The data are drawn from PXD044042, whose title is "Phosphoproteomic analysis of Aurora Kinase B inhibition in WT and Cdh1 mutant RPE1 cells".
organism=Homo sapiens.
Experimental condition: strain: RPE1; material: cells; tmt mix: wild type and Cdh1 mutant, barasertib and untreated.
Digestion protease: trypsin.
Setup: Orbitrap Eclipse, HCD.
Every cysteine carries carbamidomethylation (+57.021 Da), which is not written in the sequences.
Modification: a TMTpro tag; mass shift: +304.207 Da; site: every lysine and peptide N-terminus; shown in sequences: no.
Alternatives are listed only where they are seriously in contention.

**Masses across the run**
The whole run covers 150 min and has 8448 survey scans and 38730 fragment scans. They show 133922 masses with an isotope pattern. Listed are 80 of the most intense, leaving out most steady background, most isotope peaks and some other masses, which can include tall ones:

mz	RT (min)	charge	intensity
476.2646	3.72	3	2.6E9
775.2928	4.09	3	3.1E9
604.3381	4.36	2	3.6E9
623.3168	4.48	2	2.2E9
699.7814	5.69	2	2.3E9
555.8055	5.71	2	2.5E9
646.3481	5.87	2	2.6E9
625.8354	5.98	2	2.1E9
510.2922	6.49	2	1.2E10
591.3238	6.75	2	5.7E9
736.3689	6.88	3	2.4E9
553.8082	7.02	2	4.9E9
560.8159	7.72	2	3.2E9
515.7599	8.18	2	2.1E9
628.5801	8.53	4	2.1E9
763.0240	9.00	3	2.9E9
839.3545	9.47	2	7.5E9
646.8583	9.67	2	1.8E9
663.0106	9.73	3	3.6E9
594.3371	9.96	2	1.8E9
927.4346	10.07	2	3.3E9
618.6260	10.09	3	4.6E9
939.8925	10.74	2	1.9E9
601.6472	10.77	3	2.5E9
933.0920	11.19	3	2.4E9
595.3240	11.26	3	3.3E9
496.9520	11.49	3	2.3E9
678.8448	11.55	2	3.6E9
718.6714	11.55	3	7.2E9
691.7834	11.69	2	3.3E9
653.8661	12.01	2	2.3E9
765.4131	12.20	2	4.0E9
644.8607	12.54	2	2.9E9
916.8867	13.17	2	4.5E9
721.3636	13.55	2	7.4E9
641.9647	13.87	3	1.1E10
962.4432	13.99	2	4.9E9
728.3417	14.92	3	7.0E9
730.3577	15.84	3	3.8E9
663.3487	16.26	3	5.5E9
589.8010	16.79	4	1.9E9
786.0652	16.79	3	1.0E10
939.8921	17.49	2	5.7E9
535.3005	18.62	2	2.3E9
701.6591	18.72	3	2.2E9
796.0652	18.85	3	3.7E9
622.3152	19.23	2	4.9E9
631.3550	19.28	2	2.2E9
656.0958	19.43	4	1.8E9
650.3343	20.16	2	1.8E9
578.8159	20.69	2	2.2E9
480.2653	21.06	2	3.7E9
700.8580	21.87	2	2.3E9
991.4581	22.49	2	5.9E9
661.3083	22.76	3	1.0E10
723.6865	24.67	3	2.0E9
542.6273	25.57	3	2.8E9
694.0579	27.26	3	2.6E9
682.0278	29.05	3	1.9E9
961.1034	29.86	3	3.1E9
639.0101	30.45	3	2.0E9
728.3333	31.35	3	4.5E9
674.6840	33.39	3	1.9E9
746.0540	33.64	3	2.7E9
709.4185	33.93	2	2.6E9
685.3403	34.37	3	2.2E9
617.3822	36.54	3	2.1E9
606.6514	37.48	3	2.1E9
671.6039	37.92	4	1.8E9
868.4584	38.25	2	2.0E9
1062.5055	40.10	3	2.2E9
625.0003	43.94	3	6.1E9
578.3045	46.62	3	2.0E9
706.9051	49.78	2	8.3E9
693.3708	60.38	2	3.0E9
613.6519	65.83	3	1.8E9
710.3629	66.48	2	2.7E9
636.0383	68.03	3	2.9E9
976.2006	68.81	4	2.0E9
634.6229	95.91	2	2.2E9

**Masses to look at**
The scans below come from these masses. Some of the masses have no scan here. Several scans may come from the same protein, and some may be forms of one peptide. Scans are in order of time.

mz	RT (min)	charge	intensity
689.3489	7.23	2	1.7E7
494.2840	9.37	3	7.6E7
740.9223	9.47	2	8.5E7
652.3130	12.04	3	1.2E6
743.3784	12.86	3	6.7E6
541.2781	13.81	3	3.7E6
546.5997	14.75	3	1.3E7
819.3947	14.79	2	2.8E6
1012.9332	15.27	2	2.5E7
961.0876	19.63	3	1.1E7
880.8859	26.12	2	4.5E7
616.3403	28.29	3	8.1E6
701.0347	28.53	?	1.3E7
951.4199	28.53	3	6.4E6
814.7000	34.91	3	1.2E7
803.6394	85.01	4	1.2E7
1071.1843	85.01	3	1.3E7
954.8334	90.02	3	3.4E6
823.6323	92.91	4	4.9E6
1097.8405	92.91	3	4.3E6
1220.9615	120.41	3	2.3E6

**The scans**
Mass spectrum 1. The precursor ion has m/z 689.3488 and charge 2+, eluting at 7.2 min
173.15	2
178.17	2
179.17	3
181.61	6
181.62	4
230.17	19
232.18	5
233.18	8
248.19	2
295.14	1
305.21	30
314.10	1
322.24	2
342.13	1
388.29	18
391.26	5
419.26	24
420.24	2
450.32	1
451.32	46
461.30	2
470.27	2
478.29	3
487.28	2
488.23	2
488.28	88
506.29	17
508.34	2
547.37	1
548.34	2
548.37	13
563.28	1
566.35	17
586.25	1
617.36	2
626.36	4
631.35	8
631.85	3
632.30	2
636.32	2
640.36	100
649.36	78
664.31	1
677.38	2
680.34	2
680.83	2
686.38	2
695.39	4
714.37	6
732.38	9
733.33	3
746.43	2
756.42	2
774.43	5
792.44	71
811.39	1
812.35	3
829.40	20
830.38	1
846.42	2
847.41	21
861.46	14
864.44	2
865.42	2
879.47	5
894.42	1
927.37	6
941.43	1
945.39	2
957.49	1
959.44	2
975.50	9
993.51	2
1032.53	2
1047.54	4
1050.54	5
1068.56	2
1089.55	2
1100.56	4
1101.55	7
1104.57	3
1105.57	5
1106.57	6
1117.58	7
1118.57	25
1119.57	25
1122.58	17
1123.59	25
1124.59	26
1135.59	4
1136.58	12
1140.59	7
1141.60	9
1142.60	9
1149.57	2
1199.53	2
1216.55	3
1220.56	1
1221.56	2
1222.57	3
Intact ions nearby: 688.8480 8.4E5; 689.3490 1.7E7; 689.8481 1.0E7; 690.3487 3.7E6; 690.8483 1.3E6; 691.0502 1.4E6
Fragment matches: no assignments
Best candidate: unidentified

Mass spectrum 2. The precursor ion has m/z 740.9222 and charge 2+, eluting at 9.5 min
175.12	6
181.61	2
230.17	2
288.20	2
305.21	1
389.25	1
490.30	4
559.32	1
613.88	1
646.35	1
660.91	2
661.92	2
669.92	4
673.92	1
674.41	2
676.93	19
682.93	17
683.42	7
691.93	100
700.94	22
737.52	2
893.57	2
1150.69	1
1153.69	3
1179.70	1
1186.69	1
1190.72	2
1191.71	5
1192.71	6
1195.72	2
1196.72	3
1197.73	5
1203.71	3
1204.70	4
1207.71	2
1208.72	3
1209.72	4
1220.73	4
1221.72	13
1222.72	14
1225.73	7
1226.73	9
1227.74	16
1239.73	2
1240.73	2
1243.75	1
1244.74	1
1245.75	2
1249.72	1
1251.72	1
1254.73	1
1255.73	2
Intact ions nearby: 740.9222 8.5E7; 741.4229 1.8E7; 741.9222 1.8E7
Fragment matches: y1 (175.12) | y2 (288.20) | y3 (389.25) | y4 (490.30) | b1 (737.52) | y5-H3PO4 (559.32) | y6-H3PO4 (646.35) | b3-H3PO4 (893.57) | p-H3PO4++ (691.93) | whole tag (305.21)
Best candidate: KSS[Phospho]TTLR, probability 0.85; alternatively KS[Phospho]STTLR, probability 0.10
Positional isomers that this scan does not fully resolve.

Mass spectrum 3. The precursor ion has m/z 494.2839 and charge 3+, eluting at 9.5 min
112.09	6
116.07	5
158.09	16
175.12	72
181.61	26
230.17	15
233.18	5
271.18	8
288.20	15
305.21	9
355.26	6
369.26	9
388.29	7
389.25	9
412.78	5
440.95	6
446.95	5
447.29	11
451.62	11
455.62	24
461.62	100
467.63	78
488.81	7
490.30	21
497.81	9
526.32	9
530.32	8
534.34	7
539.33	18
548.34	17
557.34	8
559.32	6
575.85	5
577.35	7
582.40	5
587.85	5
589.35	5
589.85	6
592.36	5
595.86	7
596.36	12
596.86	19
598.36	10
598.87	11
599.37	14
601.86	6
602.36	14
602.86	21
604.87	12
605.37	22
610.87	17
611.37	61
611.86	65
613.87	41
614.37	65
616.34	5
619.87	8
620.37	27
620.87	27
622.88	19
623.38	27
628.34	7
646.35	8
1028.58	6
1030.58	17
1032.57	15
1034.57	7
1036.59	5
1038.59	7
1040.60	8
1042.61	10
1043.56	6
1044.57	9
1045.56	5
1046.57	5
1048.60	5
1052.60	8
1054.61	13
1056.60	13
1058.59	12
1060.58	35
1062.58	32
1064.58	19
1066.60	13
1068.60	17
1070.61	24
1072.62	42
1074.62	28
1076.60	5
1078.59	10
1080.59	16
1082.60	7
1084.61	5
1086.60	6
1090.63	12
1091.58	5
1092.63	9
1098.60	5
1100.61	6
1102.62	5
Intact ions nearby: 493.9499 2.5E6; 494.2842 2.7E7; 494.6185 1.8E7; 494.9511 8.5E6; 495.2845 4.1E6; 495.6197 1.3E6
The same neutral mass as scan 2, at another charge and at about the same time. Shared peaks include that scan's y1, y2, y3 and y4.
Fragment matches: y1 (175.12) | y2 (288.20) | y3 (389.25) | y4 (490.30) | b1++ (369.26) | b2++ (412.78) | y1-NH3 (158.09) | y2-NH3 (271.18) | y5-H3PO4 (559.32) | y6-H3PO4 (646.35) | b3-H3PO4++ (447.29) | b4-H3PO4++ (497.81) | b5-H3PO4++ (548.34) | p-H3PO4+++ (461.62) | R-NH3 immonium (112.09) | whole tag (305.21)
Best candidate: KSS[Phospho]TTLR, probability 0.95

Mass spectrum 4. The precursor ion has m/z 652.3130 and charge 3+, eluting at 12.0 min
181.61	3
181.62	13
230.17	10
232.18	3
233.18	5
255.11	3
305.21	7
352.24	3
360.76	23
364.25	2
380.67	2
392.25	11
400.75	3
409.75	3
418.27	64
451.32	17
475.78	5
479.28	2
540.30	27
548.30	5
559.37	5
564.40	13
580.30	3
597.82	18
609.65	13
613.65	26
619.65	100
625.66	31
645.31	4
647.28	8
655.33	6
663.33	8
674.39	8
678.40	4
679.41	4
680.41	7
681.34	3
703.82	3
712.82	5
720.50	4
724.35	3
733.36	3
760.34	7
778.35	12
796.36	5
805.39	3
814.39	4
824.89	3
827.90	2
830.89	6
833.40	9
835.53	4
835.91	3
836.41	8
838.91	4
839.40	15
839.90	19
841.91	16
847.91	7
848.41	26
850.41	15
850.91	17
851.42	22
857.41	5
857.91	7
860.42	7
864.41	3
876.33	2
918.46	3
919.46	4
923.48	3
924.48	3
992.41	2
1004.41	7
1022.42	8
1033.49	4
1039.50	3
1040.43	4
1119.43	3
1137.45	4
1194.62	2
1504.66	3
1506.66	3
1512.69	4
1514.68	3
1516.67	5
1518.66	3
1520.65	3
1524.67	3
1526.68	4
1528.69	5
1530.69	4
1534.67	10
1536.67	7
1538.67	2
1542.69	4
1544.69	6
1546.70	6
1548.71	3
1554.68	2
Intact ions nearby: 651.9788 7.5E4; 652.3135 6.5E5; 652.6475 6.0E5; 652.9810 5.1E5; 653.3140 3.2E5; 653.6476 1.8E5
Fragment matches: y1 (451.32) | y2 (564.40) | y3 (720.50) | y3++ (360.76) | y4 (835.53) | y4++ (418.27) | y5++ (475.78) | y6++ (540.30) | y7 (1194.62) | y7++ (597.82) | y8++ (655.33) | b1 (392.25) | b2 (479.28) | b5 (876.33) | y3-NH3++ (352.24) | y4-NH3++ (409.75) | y10-H3PO4++ (733.36) | b3-H3PO4 (548.30) | b4-H3PO4 (663.33) | b5-H3PO4 (778.35) | b7-H3PO4 (1022.42) | b8-H3PO4 (1137.45) | b9-H3PO4++ (647.28) | b10-H3PO4++ (703.82) | a1 (364.25) | p-H3PO4+++ (619.65) | whole tag (305.21)
Best candidate: SSS[Phospho]DDEDDRLK, probability 0.95

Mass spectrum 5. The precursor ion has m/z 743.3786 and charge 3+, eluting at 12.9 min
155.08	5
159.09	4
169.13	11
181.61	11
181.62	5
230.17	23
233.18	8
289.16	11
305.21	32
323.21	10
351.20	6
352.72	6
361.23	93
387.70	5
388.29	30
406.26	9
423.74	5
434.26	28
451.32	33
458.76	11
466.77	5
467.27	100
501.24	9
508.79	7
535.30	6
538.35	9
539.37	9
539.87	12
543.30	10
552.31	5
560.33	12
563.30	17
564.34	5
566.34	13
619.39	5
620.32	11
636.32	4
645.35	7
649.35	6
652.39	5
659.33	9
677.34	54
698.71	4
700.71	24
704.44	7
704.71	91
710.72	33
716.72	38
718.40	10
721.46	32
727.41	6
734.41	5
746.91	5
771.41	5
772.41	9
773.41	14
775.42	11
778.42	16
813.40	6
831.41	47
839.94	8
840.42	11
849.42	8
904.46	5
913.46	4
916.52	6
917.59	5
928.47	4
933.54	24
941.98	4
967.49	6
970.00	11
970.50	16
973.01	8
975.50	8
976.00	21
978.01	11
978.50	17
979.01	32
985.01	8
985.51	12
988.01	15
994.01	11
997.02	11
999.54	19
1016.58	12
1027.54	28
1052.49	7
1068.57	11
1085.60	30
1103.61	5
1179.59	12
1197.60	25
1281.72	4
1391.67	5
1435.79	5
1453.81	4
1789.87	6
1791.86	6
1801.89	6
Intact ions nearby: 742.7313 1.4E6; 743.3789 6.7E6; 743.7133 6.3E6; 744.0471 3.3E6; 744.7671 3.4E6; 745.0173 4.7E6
Fragment matches: y1 (451.32) | y3 (721.46) | y3++ (361.23) | y5 (933.54) | y5++ (467.27) | b1 (434.26) | b2 (563.30) | b3 (620.32) | b4 (677.34) | b6 (831.41) | b7 (928.47) | b8 (1027.54) | y3-NH3 (704.44) | y3-NH3++ (352.72) | y5-NH3 (916.52) | y5-NH3++ (458.76) | y6-H3PO4 (1016.58) | y6-H3PO4++ (508.79) | y7-H3PO4 (1103.61) | y7-H3PO4++ (552.31) | y11-H3PO4 (1453.81) | y11-H3PO4++ (727.41) | b4-H2O (659.33) | b6-H2O (813.40) | b10-H3PO4 (1197.60) | b14-H3PO4++ (840.42) | a1 (406.26) | a2 (535.30) | a4 (649.35) | a8 (999.54) | p-H3PO4+++ (710.72) | int GP (155.08) | int PGPV (351.20) | whole tag (305.21)
Best candidate: EEGGPGPVST[Phospho]PDNRK, probability 0.99

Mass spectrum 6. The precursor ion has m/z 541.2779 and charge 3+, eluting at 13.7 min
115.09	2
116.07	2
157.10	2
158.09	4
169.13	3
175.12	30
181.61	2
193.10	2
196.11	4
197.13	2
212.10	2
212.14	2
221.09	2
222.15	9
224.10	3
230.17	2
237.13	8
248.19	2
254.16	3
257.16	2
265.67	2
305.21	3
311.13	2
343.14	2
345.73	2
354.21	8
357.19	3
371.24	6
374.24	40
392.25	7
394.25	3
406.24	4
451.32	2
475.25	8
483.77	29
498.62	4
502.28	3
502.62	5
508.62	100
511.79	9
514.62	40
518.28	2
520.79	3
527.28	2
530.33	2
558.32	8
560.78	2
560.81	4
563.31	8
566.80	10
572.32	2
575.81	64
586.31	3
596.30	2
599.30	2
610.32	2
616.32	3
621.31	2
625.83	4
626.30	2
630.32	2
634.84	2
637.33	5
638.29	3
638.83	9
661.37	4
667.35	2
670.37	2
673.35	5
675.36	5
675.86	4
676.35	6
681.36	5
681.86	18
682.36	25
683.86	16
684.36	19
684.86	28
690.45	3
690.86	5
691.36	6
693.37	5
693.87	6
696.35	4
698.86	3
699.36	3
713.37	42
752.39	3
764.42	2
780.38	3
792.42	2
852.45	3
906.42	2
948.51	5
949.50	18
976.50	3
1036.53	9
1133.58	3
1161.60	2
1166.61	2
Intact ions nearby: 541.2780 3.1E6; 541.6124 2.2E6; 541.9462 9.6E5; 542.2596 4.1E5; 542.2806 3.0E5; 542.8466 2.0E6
Fragment matches: y1 (175.12) | y3 (371.24) | y4 (502.28) | y5 (616.32) | y6 (713.37) | y6++ (357.19) | y8++ (483.77) | y9++ (527.28) | y10++ (575.81) | b7++ (560.78) | b8++ (626.30) | y1-NH3 (158.09) | y2-NH3 (257.16) | y3-NH3 (354.21) | y5-NH3 (599.30) | y6-NH3 (696.35) | y7-NH3 (852.45) | y8-NH3 (949.50) | y8-NH3++ (475.25) | y9-NH3 (1036.53) | y9-H2O++ (518.28) | y10-NH3 (1133.58) | y10-H2O++ (566.80) | b3-H3PO4 (558.32) | b3-H2O (638.29) | b5-H3PO4++ (406.24) | b7-H3PO4++ (511.79) | b9-H3PO4++ (625.83) | b10-H3PO4++ (675.36) | p-H3PO4+++ (508.62) | int PV-CO (169.13) | int PV (197.13) | int PN (212.10) | int PR (254.16) | int PNM (343.14) | int PRPNM (596.30) | whole tag (305.21)
Best candidate: S[Phospho]PSPRPNMPVR, probability 0.95

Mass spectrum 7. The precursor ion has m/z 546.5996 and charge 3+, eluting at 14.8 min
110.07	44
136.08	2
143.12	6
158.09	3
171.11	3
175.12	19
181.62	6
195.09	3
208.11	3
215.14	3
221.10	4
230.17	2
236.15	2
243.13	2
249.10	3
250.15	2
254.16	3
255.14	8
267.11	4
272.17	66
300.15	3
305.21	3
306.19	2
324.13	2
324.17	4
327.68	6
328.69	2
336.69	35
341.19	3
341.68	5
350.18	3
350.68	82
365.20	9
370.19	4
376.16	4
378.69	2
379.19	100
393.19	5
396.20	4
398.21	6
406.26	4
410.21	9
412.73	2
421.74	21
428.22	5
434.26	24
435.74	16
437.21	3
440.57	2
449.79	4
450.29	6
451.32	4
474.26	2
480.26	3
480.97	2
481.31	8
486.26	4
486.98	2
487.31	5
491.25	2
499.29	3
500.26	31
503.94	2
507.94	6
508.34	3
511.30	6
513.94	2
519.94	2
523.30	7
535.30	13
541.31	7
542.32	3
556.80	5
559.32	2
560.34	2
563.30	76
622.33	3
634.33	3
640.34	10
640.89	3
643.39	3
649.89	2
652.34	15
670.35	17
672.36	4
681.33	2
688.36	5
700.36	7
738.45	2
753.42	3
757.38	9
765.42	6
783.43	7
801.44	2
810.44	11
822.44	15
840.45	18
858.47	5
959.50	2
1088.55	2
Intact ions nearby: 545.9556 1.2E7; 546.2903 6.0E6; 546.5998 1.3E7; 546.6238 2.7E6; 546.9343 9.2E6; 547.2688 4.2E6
Fragment matches: y1 (175.12) | y2 (272.17) | b1 (434.26) | b2 (563.30) | b3 (700.36) | b3++ (350.68) | b4 (757.38) | b4++ (379.19) | b5++ (435.74) | b6++ (500.26) | b7++ (556.80) | y1-NH3 (158.09) | y2-H2O (254.16) | y2-NH3 (255.14) | y3-H3PO4 (341.19) | y4-H3PO4 (428.22) | y5-H3PO4 (541.31) | y6-H3PO4 (670.35) | y7-H3PO4 (783.43) | y8-H3PO4 (840.45) | b3-H2O++ (341.68) | b4-H2O++ (370.19) | b6-H2O++ (491.25) | a1 (406.26) | a2 (535.30) | a3 (672.36) | p-H3PO4+++ (513.94) | int GI-CO (143.12) | int GI (171.11) | int HG (195.09) | int IE-CO (215.14) | int IE (243.13) | int EH-H2O (249.10) | int EH (267.11) | int GIE (300.15) | int EHG (324.13) | int EHGI (437.21) | H immonium (110.07) | whole tag (305.21)
Best candidate: EEHGIELSS[Phospho]PR, probability 0.95

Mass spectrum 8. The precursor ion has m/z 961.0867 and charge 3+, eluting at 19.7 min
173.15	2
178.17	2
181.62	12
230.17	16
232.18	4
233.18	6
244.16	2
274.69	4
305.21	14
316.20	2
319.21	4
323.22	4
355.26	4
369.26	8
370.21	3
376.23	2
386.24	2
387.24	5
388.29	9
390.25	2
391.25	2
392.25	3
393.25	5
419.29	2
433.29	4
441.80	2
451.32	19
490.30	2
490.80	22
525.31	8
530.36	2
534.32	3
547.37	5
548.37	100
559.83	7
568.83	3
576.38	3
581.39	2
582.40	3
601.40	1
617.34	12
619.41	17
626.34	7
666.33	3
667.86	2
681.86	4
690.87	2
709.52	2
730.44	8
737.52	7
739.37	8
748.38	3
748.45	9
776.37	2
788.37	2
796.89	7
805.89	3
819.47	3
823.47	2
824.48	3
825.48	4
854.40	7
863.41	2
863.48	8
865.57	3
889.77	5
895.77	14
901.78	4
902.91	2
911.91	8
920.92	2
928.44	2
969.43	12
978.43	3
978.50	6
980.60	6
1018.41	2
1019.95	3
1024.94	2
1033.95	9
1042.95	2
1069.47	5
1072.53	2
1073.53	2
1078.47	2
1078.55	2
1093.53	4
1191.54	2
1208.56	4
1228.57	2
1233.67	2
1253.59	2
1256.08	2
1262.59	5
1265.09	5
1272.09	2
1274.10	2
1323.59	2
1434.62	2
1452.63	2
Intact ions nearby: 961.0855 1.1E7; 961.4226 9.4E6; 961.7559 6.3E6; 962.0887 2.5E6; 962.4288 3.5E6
Fragment matches: y1 (451.32) | y2 (548.37) | y2++ (274.69) | y3 (619.41) | y4 (748.45) | y5 (863.48) | y6 (978.50) | y7 (1093.53) | y8 (1208.56) | y9 (1323.59) | y10 (1452.63) | b1 (737.52) | b1++ (369.26) | b2 (865.57) | b2++ (433.29) | b3 (980.60) | b3++ (490.80) | y2-H2O (530.36) | y3-H2O (601.40) | y4-H2O (730.44) | y8-NH3 (1191.54) | y10-H2O (1434.62) | b4-H3PO4++ (525.31) | b6-H3PO4++ (666.33) | b8-H3PO4++ (788.37) | b12-H3PO4++ (1018.41) | a1 (709.52) | whole tag (305.21)
Best candidate: KQDS[Phospho]S[Phospho]DEDDDDDEAPK, probability 0.99

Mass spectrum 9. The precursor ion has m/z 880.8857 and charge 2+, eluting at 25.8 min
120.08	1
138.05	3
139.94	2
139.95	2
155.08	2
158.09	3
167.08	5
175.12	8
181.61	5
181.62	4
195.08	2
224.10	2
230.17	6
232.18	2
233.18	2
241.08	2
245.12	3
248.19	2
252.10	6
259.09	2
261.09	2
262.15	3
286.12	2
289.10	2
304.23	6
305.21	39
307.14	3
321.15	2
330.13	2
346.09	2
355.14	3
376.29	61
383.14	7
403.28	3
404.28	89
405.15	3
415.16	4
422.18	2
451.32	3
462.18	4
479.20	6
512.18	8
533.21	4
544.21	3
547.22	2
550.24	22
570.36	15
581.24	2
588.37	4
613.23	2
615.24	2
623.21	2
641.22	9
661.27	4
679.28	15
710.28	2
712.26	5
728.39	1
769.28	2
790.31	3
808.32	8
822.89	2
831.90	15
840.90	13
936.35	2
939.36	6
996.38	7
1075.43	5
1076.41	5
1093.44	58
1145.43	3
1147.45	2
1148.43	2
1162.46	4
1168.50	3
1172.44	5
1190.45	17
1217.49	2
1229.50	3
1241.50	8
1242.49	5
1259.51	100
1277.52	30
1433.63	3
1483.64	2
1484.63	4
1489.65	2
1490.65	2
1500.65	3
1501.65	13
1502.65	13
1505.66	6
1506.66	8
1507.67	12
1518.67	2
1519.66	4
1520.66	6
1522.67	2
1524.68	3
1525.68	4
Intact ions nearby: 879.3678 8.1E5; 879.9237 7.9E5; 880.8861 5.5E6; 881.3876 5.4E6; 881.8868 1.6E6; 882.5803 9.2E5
Fragment matches: y1 (175.12) | y2 (262.15) | y3 (422.18) | y4 (479.20) | y5 (550.24) | y6 (679.28) | y7 (808.32) | y8 (939.36) | y9 (996.38) | y10 (1093.44) | y10++ (547.22) | b1 (404.28) | y1-NH3 (158.09) | y2-NH3 (245.12) | y3-NH3 (405.15) | y4-NH3 (462.18) | y5-NH3 (533.21) | y6-H2O (661.27) | y7-H2O (790.31) | y10-H2O (1075.43) | y10-NH3 (1076.41) | y11-H3PO4 (1162.46) | y12-H3PO4 (1259.51) | b3-H3PO4 (570.36) | a1 (376.29) | p-H3PO4++ (831.90) | int PG (155.08) | int EE-H2O (241.08) | int EE (259.09) | int ME (261.09) | int PGM (286.12) | int AGC (289.10) | int EEA (330.13) | int PGME (415.16) | int PGMEE (544.21) | int PGMEEA (615.24) | whole tag (305.21)
Best candidate: VPS[Phospho]PGMEEAGCSR, probability 0.99

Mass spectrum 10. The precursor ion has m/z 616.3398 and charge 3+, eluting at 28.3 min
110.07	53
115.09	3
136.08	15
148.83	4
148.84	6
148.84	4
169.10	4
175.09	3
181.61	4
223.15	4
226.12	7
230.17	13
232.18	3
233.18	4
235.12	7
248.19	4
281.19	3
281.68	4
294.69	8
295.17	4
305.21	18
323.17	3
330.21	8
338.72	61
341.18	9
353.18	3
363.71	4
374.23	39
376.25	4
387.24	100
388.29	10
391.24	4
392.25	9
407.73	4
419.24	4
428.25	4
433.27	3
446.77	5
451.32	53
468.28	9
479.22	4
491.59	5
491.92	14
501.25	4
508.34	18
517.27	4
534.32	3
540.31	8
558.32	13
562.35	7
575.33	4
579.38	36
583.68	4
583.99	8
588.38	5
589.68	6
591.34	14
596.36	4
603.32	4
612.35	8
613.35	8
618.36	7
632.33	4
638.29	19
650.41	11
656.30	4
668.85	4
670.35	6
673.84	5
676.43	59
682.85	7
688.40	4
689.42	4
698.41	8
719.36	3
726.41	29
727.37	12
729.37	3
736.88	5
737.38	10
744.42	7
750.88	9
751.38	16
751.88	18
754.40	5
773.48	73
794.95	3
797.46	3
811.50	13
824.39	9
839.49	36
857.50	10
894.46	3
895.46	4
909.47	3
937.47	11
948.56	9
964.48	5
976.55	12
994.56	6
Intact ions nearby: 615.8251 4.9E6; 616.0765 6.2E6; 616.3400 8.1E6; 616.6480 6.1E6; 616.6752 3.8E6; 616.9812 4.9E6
Fragment matches: y1 (451.32) | y2 (579.38) | y3 (676.43) | y3++ (338.72) | y4 (773.48) | y4++ (387.24) | y8++ (596.36) | y10++ (688.40) | b3 (656.30) | b5 (824.39) | b6 (937.47) | y2-NH3 (562.35) | y2-NH3++ (281.68) | y3-NH3++ (330.21) | b3-H3PO4 (558.32) | b3-H2O (638.29) | b5-H3PO4 (726.41) | b6-H3PO4 (839.49) | b7-H3PO4 (976.55) | a6 (909.47) | p-H3PO4+++ (583.68) | int PA (169.10) | int PQ (226.12) | int HP (235.12) | int PPQ (323.17) | int PSPA (353.18) | int PALH (419.24) | int PSPALH (603.32) | int PALHPP (613.35) | H immonium (110.07) | whole tag (305.21)
Best candidate: S[Phospho]PSPALHPPQK, probability 0.95; alternatively SPS[Phospho]PALHPPQK, probability 0.05
Positional isomers that this scan does not fully resolve.

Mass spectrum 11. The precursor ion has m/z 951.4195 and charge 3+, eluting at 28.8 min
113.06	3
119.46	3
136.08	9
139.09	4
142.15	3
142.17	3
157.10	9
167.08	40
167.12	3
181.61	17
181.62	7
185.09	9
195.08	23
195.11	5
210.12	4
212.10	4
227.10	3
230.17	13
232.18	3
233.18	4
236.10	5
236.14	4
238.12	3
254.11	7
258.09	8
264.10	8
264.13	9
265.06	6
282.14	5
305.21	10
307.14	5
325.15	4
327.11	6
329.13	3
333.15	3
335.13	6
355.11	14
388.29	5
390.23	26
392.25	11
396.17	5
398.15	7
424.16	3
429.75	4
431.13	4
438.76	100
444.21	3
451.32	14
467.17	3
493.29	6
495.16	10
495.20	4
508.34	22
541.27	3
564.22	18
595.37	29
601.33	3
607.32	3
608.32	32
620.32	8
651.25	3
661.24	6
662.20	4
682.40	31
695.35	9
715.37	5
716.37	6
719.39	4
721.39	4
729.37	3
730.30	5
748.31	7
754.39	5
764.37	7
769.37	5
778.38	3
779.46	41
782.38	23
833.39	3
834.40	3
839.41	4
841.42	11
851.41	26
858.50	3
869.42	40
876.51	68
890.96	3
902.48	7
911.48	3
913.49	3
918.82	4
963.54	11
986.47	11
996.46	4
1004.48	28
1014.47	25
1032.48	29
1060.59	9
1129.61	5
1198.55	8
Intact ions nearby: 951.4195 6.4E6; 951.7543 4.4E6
Fragment matches: y1 (451.32) | y2 (508.34) | y3 (595.37) | y4 (682.40) | y5 (779.46) | y5++ (390.23) | y6 (876.51) | y6++ (438.76) | y7 (963.54) | y8 (1060.59) | b1 (392.25) | b2 (493.29) | b3 (608.32) | b4 (695.35) | b5 (782.38) | b6 (869.42) | b7 (1032.48) | y6-H2O (858.50) | y6-H2O++ (429.75) | y9-H3PO4 (1129.61) | y12-H3PO4++ (729.37) | b5-H2O (764.37) | b6-H2O (851.41) | b7-H2O (1014.47) | b9-H3PO4 (1198.55) | a5 (754.39) | a6 (841.42) | a7 (1004.48) | int PS-CO (157.10) | int PS-H2O (167.08) | int PP-CO (167.12) | int PS (185.09) | int PP (195.11) | int PC (258.09) | int PSP-H2O (264.13) | int PS[Phospho] (265.06) | int PSP (282.14) | int PCA (329.13) | Y immonium (136.08) | whole tag (305.21)
Best candidate: STDSSSYPS[Phospho]PCAS[Phospho]PSPPSSGK isolated at M+1, probability 0.99

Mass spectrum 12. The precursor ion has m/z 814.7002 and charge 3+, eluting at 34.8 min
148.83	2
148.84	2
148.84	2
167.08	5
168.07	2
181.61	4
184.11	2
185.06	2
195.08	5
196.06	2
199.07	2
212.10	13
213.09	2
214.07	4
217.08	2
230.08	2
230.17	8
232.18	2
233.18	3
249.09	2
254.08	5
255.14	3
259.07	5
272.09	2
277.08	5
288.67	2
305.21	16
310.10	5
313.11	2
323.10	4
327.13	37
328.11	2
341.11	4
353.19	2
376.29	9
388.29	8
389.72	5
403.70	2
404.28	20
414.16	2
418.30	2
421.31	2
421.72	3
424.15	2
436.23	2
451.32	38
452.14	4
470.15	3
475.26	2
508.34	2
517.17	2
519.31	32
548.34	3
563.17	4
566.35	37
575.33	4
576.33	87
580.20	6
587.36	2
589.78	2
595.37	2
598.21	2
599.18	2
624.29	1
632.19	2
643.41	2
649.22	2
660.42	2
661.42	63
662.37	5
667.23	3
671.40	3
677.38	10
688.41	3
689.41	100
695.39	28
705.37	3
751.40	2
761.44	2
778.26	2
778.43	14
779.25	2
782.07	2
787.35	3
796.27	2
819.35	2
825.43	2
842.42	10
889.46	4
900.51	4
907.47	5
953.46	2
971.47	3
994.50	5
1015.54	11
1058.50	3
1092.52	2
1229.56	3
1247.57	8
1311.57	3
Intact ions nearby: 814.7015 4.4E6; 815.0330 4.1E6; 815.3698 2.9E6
Fragment matches: y1 (451.32) | y2 (566.35) | y3 (695.39) | y4 (842.42) | y4++ (421.72) | y5 (971.47) | y6 (1058.50) | b1 (404.28) | b2 (519.31) | b3 (576.33) | b4 (689.41) | b6 (900.51) | b7 (1015.54) | y3-H2O (677.38) | y4-CH4SO (778.43) | y4-CH4SO++ (389.72) | y5-CH4SO (907.47) | y5-H2O (953.46) | y6-CH4SO (994.50) | b4-H2O (671.40) | a1 (376.29) | a3 (548.34) | a4 (661.42) | int PN-CO (184.11) | int SE-H2O (199.07) | int PN (212.10) | int SE (217.08) | int ND (230.08) | int EM[Oxidation]-CO (249.09) | int EM[Oxidation]-H2O (259.07) | int EM[Oxidation] (277.08) | int PND (327.13) | whole tag (305.21)
Best candidate: VDGIPNDS[Phospho]SDSEM[Oxidation]EDK, probability 0.60; alternatively VDGIPNDSS[Phospho]DSEM[Oxidation]EDK, probability 0.35
Positional isomers that this scan does not fully resolve.

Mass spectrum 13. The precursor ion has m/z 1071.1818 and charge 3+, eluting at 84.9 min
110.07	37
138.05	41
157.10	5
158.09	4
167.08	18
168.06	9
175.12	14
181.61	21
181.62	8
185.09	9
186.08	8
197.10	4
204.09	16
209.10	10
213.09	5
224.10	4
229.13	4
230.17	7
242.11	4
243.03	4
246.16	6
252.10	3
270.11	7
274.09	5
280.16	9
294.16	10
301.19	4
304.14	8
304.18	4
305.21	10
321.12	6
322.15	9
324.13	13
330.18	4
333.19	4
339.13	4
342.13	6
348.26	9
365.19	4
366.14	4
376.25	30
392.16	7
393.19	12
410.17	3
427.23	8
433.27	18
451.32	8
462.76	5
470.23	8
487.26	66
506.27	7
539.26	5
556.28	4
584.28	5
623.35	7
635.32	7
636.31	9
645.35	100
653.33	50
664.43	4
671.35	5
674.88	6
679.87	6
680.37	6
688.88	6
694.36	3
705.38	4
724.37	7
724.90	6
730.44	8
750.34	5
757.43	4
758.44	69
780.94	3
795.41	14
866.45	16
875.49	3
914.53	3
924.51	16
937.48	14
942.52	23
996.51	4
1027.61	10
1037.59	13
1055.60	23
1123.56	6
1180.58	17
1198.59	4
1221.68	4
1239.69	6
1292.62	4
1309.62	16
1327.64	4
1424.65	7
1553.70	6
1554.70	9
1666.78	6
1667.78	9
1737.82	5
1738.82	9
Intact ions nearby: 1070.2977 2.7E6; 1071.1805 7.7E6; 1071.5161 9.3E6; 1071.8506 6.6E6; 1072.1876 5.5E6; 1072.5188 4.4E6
Fragment matches: y1 (175.12) | y2 (246.16) | y3 (333.19) | y5 (487.26) | b1 (376.25) | b2 (433.27) | b4 (645.35) | b5 (758.44) | b7 (942.52) | b8 (1055.60) | b10 (1239.69) | b11++ (688.88) | b13++ (780.94) | y1-NH3 (158.09) | y2-NH3 (229.13) | y5-NH3 (470.23) | y6-H3PO4 (556.28) | y7-H3PO4 (653.33) | y8-H3PO4 (724.37) | y9-H3PO4 (795.41) | y10-H3PO4 (866.45) | y11-H3PO4 (937.48) | y12-H3PO4 (1123.56) | y13-H3PO4 (1180.58) | y14-H3PO4 (1309.62) | y15-H3PO4 (1424.65) | y16-H3PO4 (1553.70) | y17-H3PO4 (1666.78) | y18-H3PO4 (1737.82) | y26-H3PO4++ (1292.62) | b7-H2O (924.51) | b8-H2O (1037.59) | b10-H2O (1221.68) | b11-H2O++ (679.87) | a1 (348.26) | a5 (730.44) | a7 (914.53) | a8 (1027.61) | int PS-CO (157.10) | int PS-H2O (167.08) | int PS (185.09) | int HA (209.10) | int PD (213.09) | int PGS-H2O (224.10) | int PGS (242.11) | int GPD (270.11) | int PSH-H2O (304.14) | int PSH (322.15) | int PSHA (393.19) | int PSHAL (506.27) | int PSHALE (635.32) | H immonium (110.07) | whole tag (305.21) | b11-H2O++ isotope (680.37) | y16-H3PO4 isotope (1554.70) | y17-H3PO4 isotope (1667.78) | y18-H3PO4 isotope (1738.82)
Best candidate: AGPDLPSLPSHALEDEGWAAAAPS[Phospho]PGSAR, probability 0.99

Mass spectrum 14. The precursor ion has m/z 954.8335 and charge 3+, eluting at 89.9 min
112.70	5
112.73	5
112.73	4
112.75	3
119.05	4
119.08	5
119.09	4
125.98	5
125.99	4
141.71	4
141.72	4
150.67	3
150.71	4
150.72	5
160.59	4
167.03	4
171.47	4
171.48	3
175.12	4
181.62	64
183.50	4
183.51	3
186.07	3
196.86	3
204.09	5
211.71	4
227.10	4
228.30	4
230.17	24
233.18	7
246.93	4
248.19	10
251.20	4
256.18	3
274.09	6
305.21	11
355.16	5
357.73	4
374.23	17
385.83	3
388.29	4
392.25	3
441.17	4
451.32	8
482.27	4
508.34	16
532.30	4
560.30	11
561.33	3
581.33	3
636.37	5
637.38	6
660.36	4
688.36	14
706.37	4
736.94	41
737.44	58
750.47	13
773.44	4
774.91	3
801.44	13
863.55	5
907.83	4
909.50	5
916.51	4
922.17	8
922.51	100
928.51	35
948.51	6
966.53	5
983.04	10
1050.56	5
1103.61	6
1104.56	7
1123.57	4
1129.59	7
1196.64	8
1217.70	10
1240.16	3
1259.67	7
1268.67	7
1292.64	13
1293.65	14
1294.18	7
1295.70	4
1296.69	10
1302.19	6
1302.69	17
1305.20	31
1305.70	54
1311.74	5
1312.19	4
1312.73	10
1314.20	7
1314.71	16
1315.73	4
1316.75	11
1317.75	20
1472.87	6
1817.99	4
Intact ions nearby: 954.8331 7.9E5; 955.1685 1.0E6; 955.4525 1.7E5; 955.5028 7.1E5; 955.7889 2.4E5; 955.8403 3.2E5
Fragment matches: y1 (451.32) | y2 (508.34) | y3 (637.38) | y4 (750.47) | y5 (863.55) | y8 (1217.70) | y10 (1472.87) | y10++ (736.94) | b3-H3PO4 (560.30) | b4-H3PO4 (688.36) | b5-H3PO4 (801.44) | b6-H3PO4 (948.51) | b9-H3PO4 (1292.64) | p-H3PO4+++ (922.17) | whole tag (305.21) | y10++ isotope (737.44) | b9-H3PO4 isotope (1293.65)
Best candidate: S[Phospho]GEQIFTQDVRPEQLLEGK, probability 0.95

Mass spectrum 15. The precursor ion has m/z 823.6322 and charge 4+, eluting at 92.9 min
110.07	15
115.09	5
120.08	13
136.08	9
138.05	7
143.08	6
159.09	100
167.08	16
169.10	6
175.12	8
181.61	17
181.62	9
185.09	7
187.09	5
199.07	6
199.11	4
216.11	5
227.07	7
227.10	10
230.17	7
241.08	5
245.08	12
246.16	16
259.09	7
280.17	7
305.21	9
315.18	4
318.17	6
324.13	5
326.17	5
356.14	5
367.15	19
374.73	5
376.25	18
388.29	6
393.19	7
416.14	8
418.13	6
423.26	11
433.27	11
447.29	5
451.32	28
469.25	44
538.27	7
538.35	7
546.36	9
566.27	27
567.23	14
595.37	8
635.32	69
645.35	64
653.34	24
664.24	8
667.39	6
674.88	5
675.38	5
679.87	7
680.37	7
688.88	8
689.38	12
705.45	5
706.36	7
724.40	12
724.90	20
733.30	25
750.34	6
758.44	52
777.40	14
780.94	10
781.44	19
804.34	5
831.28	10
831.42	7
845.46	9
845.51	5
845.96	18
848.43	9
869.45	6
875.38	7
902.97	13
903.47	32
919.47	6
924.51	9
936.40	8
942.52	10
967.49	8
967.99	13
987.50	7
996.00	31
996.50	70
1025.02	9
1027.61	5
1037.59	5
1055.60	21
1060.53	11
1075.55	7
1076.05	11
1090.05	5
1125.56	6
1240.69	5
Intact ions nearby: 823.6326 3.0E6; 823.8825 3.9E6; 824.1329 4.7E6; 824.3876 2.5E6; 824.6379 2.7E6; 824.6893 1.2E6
Against scan 13, the neutral mass is about 79.98 Da heavier. The peaks in common include scan 13's b4, b5, b7, b8, b11++, b13++, y1 and y2. Moved by the same mass: that scan's y5 to 567.23.
Fragment matches: y1 (175.12) | y2 (246.16) | y5 (567.23) | y7 (831.28) | y7++ (416.14) | b1 (376.25) | b2 (433.27) | b4 (645.35) | b5 (758.44) | b7 (942.52) | b8 (1055.60) | b11++ (688.88) | b12++ (724.40) | b13++ (780.94) | b14++ (845.46) | b15++ (902.97) | b16++ (967.49) | b17++ (996.00) | y3-H3PO4 (315.18) | y5-H3PO4 (469.25) | y7-H3PO4 (733.30) | y7-H3PO4++ (367.15) | y8-H3PO4 (804.34) | y9-H3PO4 (875.38) | b7-H2O (924.51) | b8-H2O (1037.59) | b11-H2O++ (679.87) | a8 (1027.61) | int AA-CO (115.09) | int AA (143.08) | int PS-H2O (167.08) | int AP (169.10) | int PS (185.09) | int ED-H2O (227.07) | int ED (245.08) | int PDL (326.17) | int PSHA (393.19) | H immonium (110.07) | W immonium (159.09) | whole tag (305.21) | b11-H2O++ isotope (680.37) | b11++ isotope (689.38) | b12++ isotope (724.90) | b13++ isotope (781.44) | b14++ isotope (845.96) | b16++ isotope (967.99) | b17++ isotope (996.50)
Best candidate: AGPDLPSLPSHALEDEGWAAAAPS[Phospho]PGS[Phospho]AR, probability 0.99

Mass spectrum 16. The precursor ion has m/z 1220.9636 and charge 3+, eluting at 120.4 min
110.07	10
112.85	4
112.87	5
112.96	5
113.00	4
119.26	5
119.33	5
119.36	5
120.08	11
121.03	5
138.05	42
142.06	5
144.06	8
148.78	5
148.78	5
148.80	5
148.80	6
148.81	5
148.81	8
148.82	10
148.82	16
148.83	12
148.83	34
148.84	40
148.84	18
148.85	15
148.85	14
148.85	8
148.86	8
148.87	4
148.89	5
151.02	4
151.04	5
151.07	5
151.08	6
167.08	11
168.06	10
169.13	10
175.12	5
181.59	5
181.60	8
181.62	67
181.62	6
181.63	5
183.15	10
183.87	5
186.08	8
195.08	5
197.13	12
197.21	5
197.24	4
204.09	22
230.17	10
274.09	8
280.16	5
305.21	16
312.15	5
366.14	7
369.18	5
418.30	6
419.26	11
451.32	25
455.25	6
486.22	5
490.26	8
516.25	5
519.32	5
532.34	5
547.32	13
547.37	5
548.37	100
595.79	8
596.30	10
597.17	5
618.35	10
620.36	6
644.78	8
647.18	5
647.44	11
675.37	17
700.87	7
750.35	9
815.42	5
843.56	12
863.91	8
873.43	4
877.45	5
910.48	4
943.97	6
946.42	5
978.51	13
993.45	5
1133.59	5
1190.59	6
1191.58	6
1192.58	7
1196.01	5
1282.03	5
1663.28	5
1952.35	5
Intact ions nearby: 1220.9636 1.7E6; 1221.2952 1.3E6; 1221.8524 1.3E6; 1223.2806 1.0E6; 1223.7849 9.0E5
Fragment matches: y1 (451.32) | y2 (548.37) | y3 (647.44) | y5 (843.56) | b1 (419.26) | b3 (547.32) | b4 (618.35) | b5 (675.37) | b7++ (455.25) | b10++ (644.78) | b14++ (863.91) | b8-H3PO4 (978.51) | b10-H3PO4 (1190.59) | b10-H3PO4++ (595.79) | b12-H3PO4++ (700.87) | a3 (519.32) | int LDEQ (486.22) | H immonium (110.07) | F immonium (120.08) | whole tag (305.21) | b10-H3PO4++ isotope (596.30) | b10-H3PO4 isotope (1191.58) | b10-H3PO4 2nd isotope (1192.58)
Best candidate: NGAAGPHS[Phospho]PDPLLDEQAFGDLTDLPVVPK isolated at M+2, probability 0.90

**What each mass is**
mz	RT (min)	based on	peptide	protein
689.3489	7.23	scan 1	unknown	-
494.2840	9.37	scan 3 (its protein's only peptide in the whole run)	KSS[Phospho]TTLR	PRKD2 (rests on one peptide)
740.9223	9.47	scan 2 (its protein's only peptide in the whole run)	KSS[Phospho]TTLR (site uncertain)	PRKD2 (rests on one peptide)
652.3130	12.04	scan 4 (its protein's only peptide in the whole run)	SSS[Phospho]DDEDDRLK	PPP6R1 (rests on one peptide)
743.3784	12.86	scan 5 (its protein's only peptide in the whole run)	EEGGPGPVST[Phospho]PDNRK	RNF40 (rests on one peptide)
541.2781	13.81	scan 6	S[Phospho]PSPRPNMPVR	YTHDC2
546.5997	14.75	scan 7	EEHGIELSS[Phospho]PR	CHD2
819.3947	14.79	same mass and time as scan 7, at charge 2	EEHGIELSS[Phospho]PR	CHD2
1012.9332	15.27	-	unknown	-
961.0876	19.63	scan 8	KQDS[Phospho]S[Phospho]DEDDDDDEAPK	CHD2
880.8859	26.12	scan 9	VPS[Phospho]PGMEEAGCSR	UIMC1
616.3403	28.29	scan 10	S[Phospho]PSPALHPPQK (site uncertain)	YTHDC2
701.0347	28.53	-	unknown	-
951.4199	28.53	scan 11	STDSSSYPS[Phospho]PCAS[Phospho]PSPPSSGK isolated at M+1	YTHDC2
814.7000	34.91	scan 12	VDGIPNDS[Phospho]SDSEM[Oxidation]EDK (site uncertain)	YTHDC2
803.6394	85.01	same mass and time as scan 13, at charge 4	AGPDLPSLPSHALEDEGWAAAAPS[Phospho]PGSAR	CDC42EP4
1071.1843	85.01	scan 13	AGPDLPSLPSHALEDEGWAAAAPS[Phospho]PGSAR	CDC42EP4
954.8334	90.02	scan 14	S[Phospho]GEQIFTQDVRPEQLLEGK	CASKIN2
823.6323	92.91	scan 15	AGPDLPSLPSHALEDEGWAAAAPS[Phospho]PGS[Phospho]AR	CDC42EP4
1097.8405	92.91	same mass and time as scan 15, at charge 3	AGPDLPSLPSHALEDEGWAAAAPS[Phospho]PGS[Phospho]AR	CDC42EP4
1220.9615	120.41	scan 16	NGAAGPHS[Phospho]PDPLLDEQAFGDLTDLPVVPK isolated at M+2	CDC42EP4

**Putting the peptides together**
- Scans 6, 10, 11 and 12: 4 peptides of 3'-5' RNA helicase YTHDC2 (YTHDC2, Q9H6S0). These scans cover residues 1082-1097, 1221-1231, 1255-1275 and 1279-1289 of its 1430 residues.
- Scans 7 and 8: 2 peptides of Chromodomain-helicase-DNA-binding protein 2 (CHD2, O14647). These scans cover residues 204-219 and 1357-1367 of its 1828 residues.
- Scans 13, 15 and 16: 2 peptides of Cdc42 effector protein 4 (CDC42EP4, Q9H3Q1). These scans cover residues 167-195 and 269-297 of its 356 residues.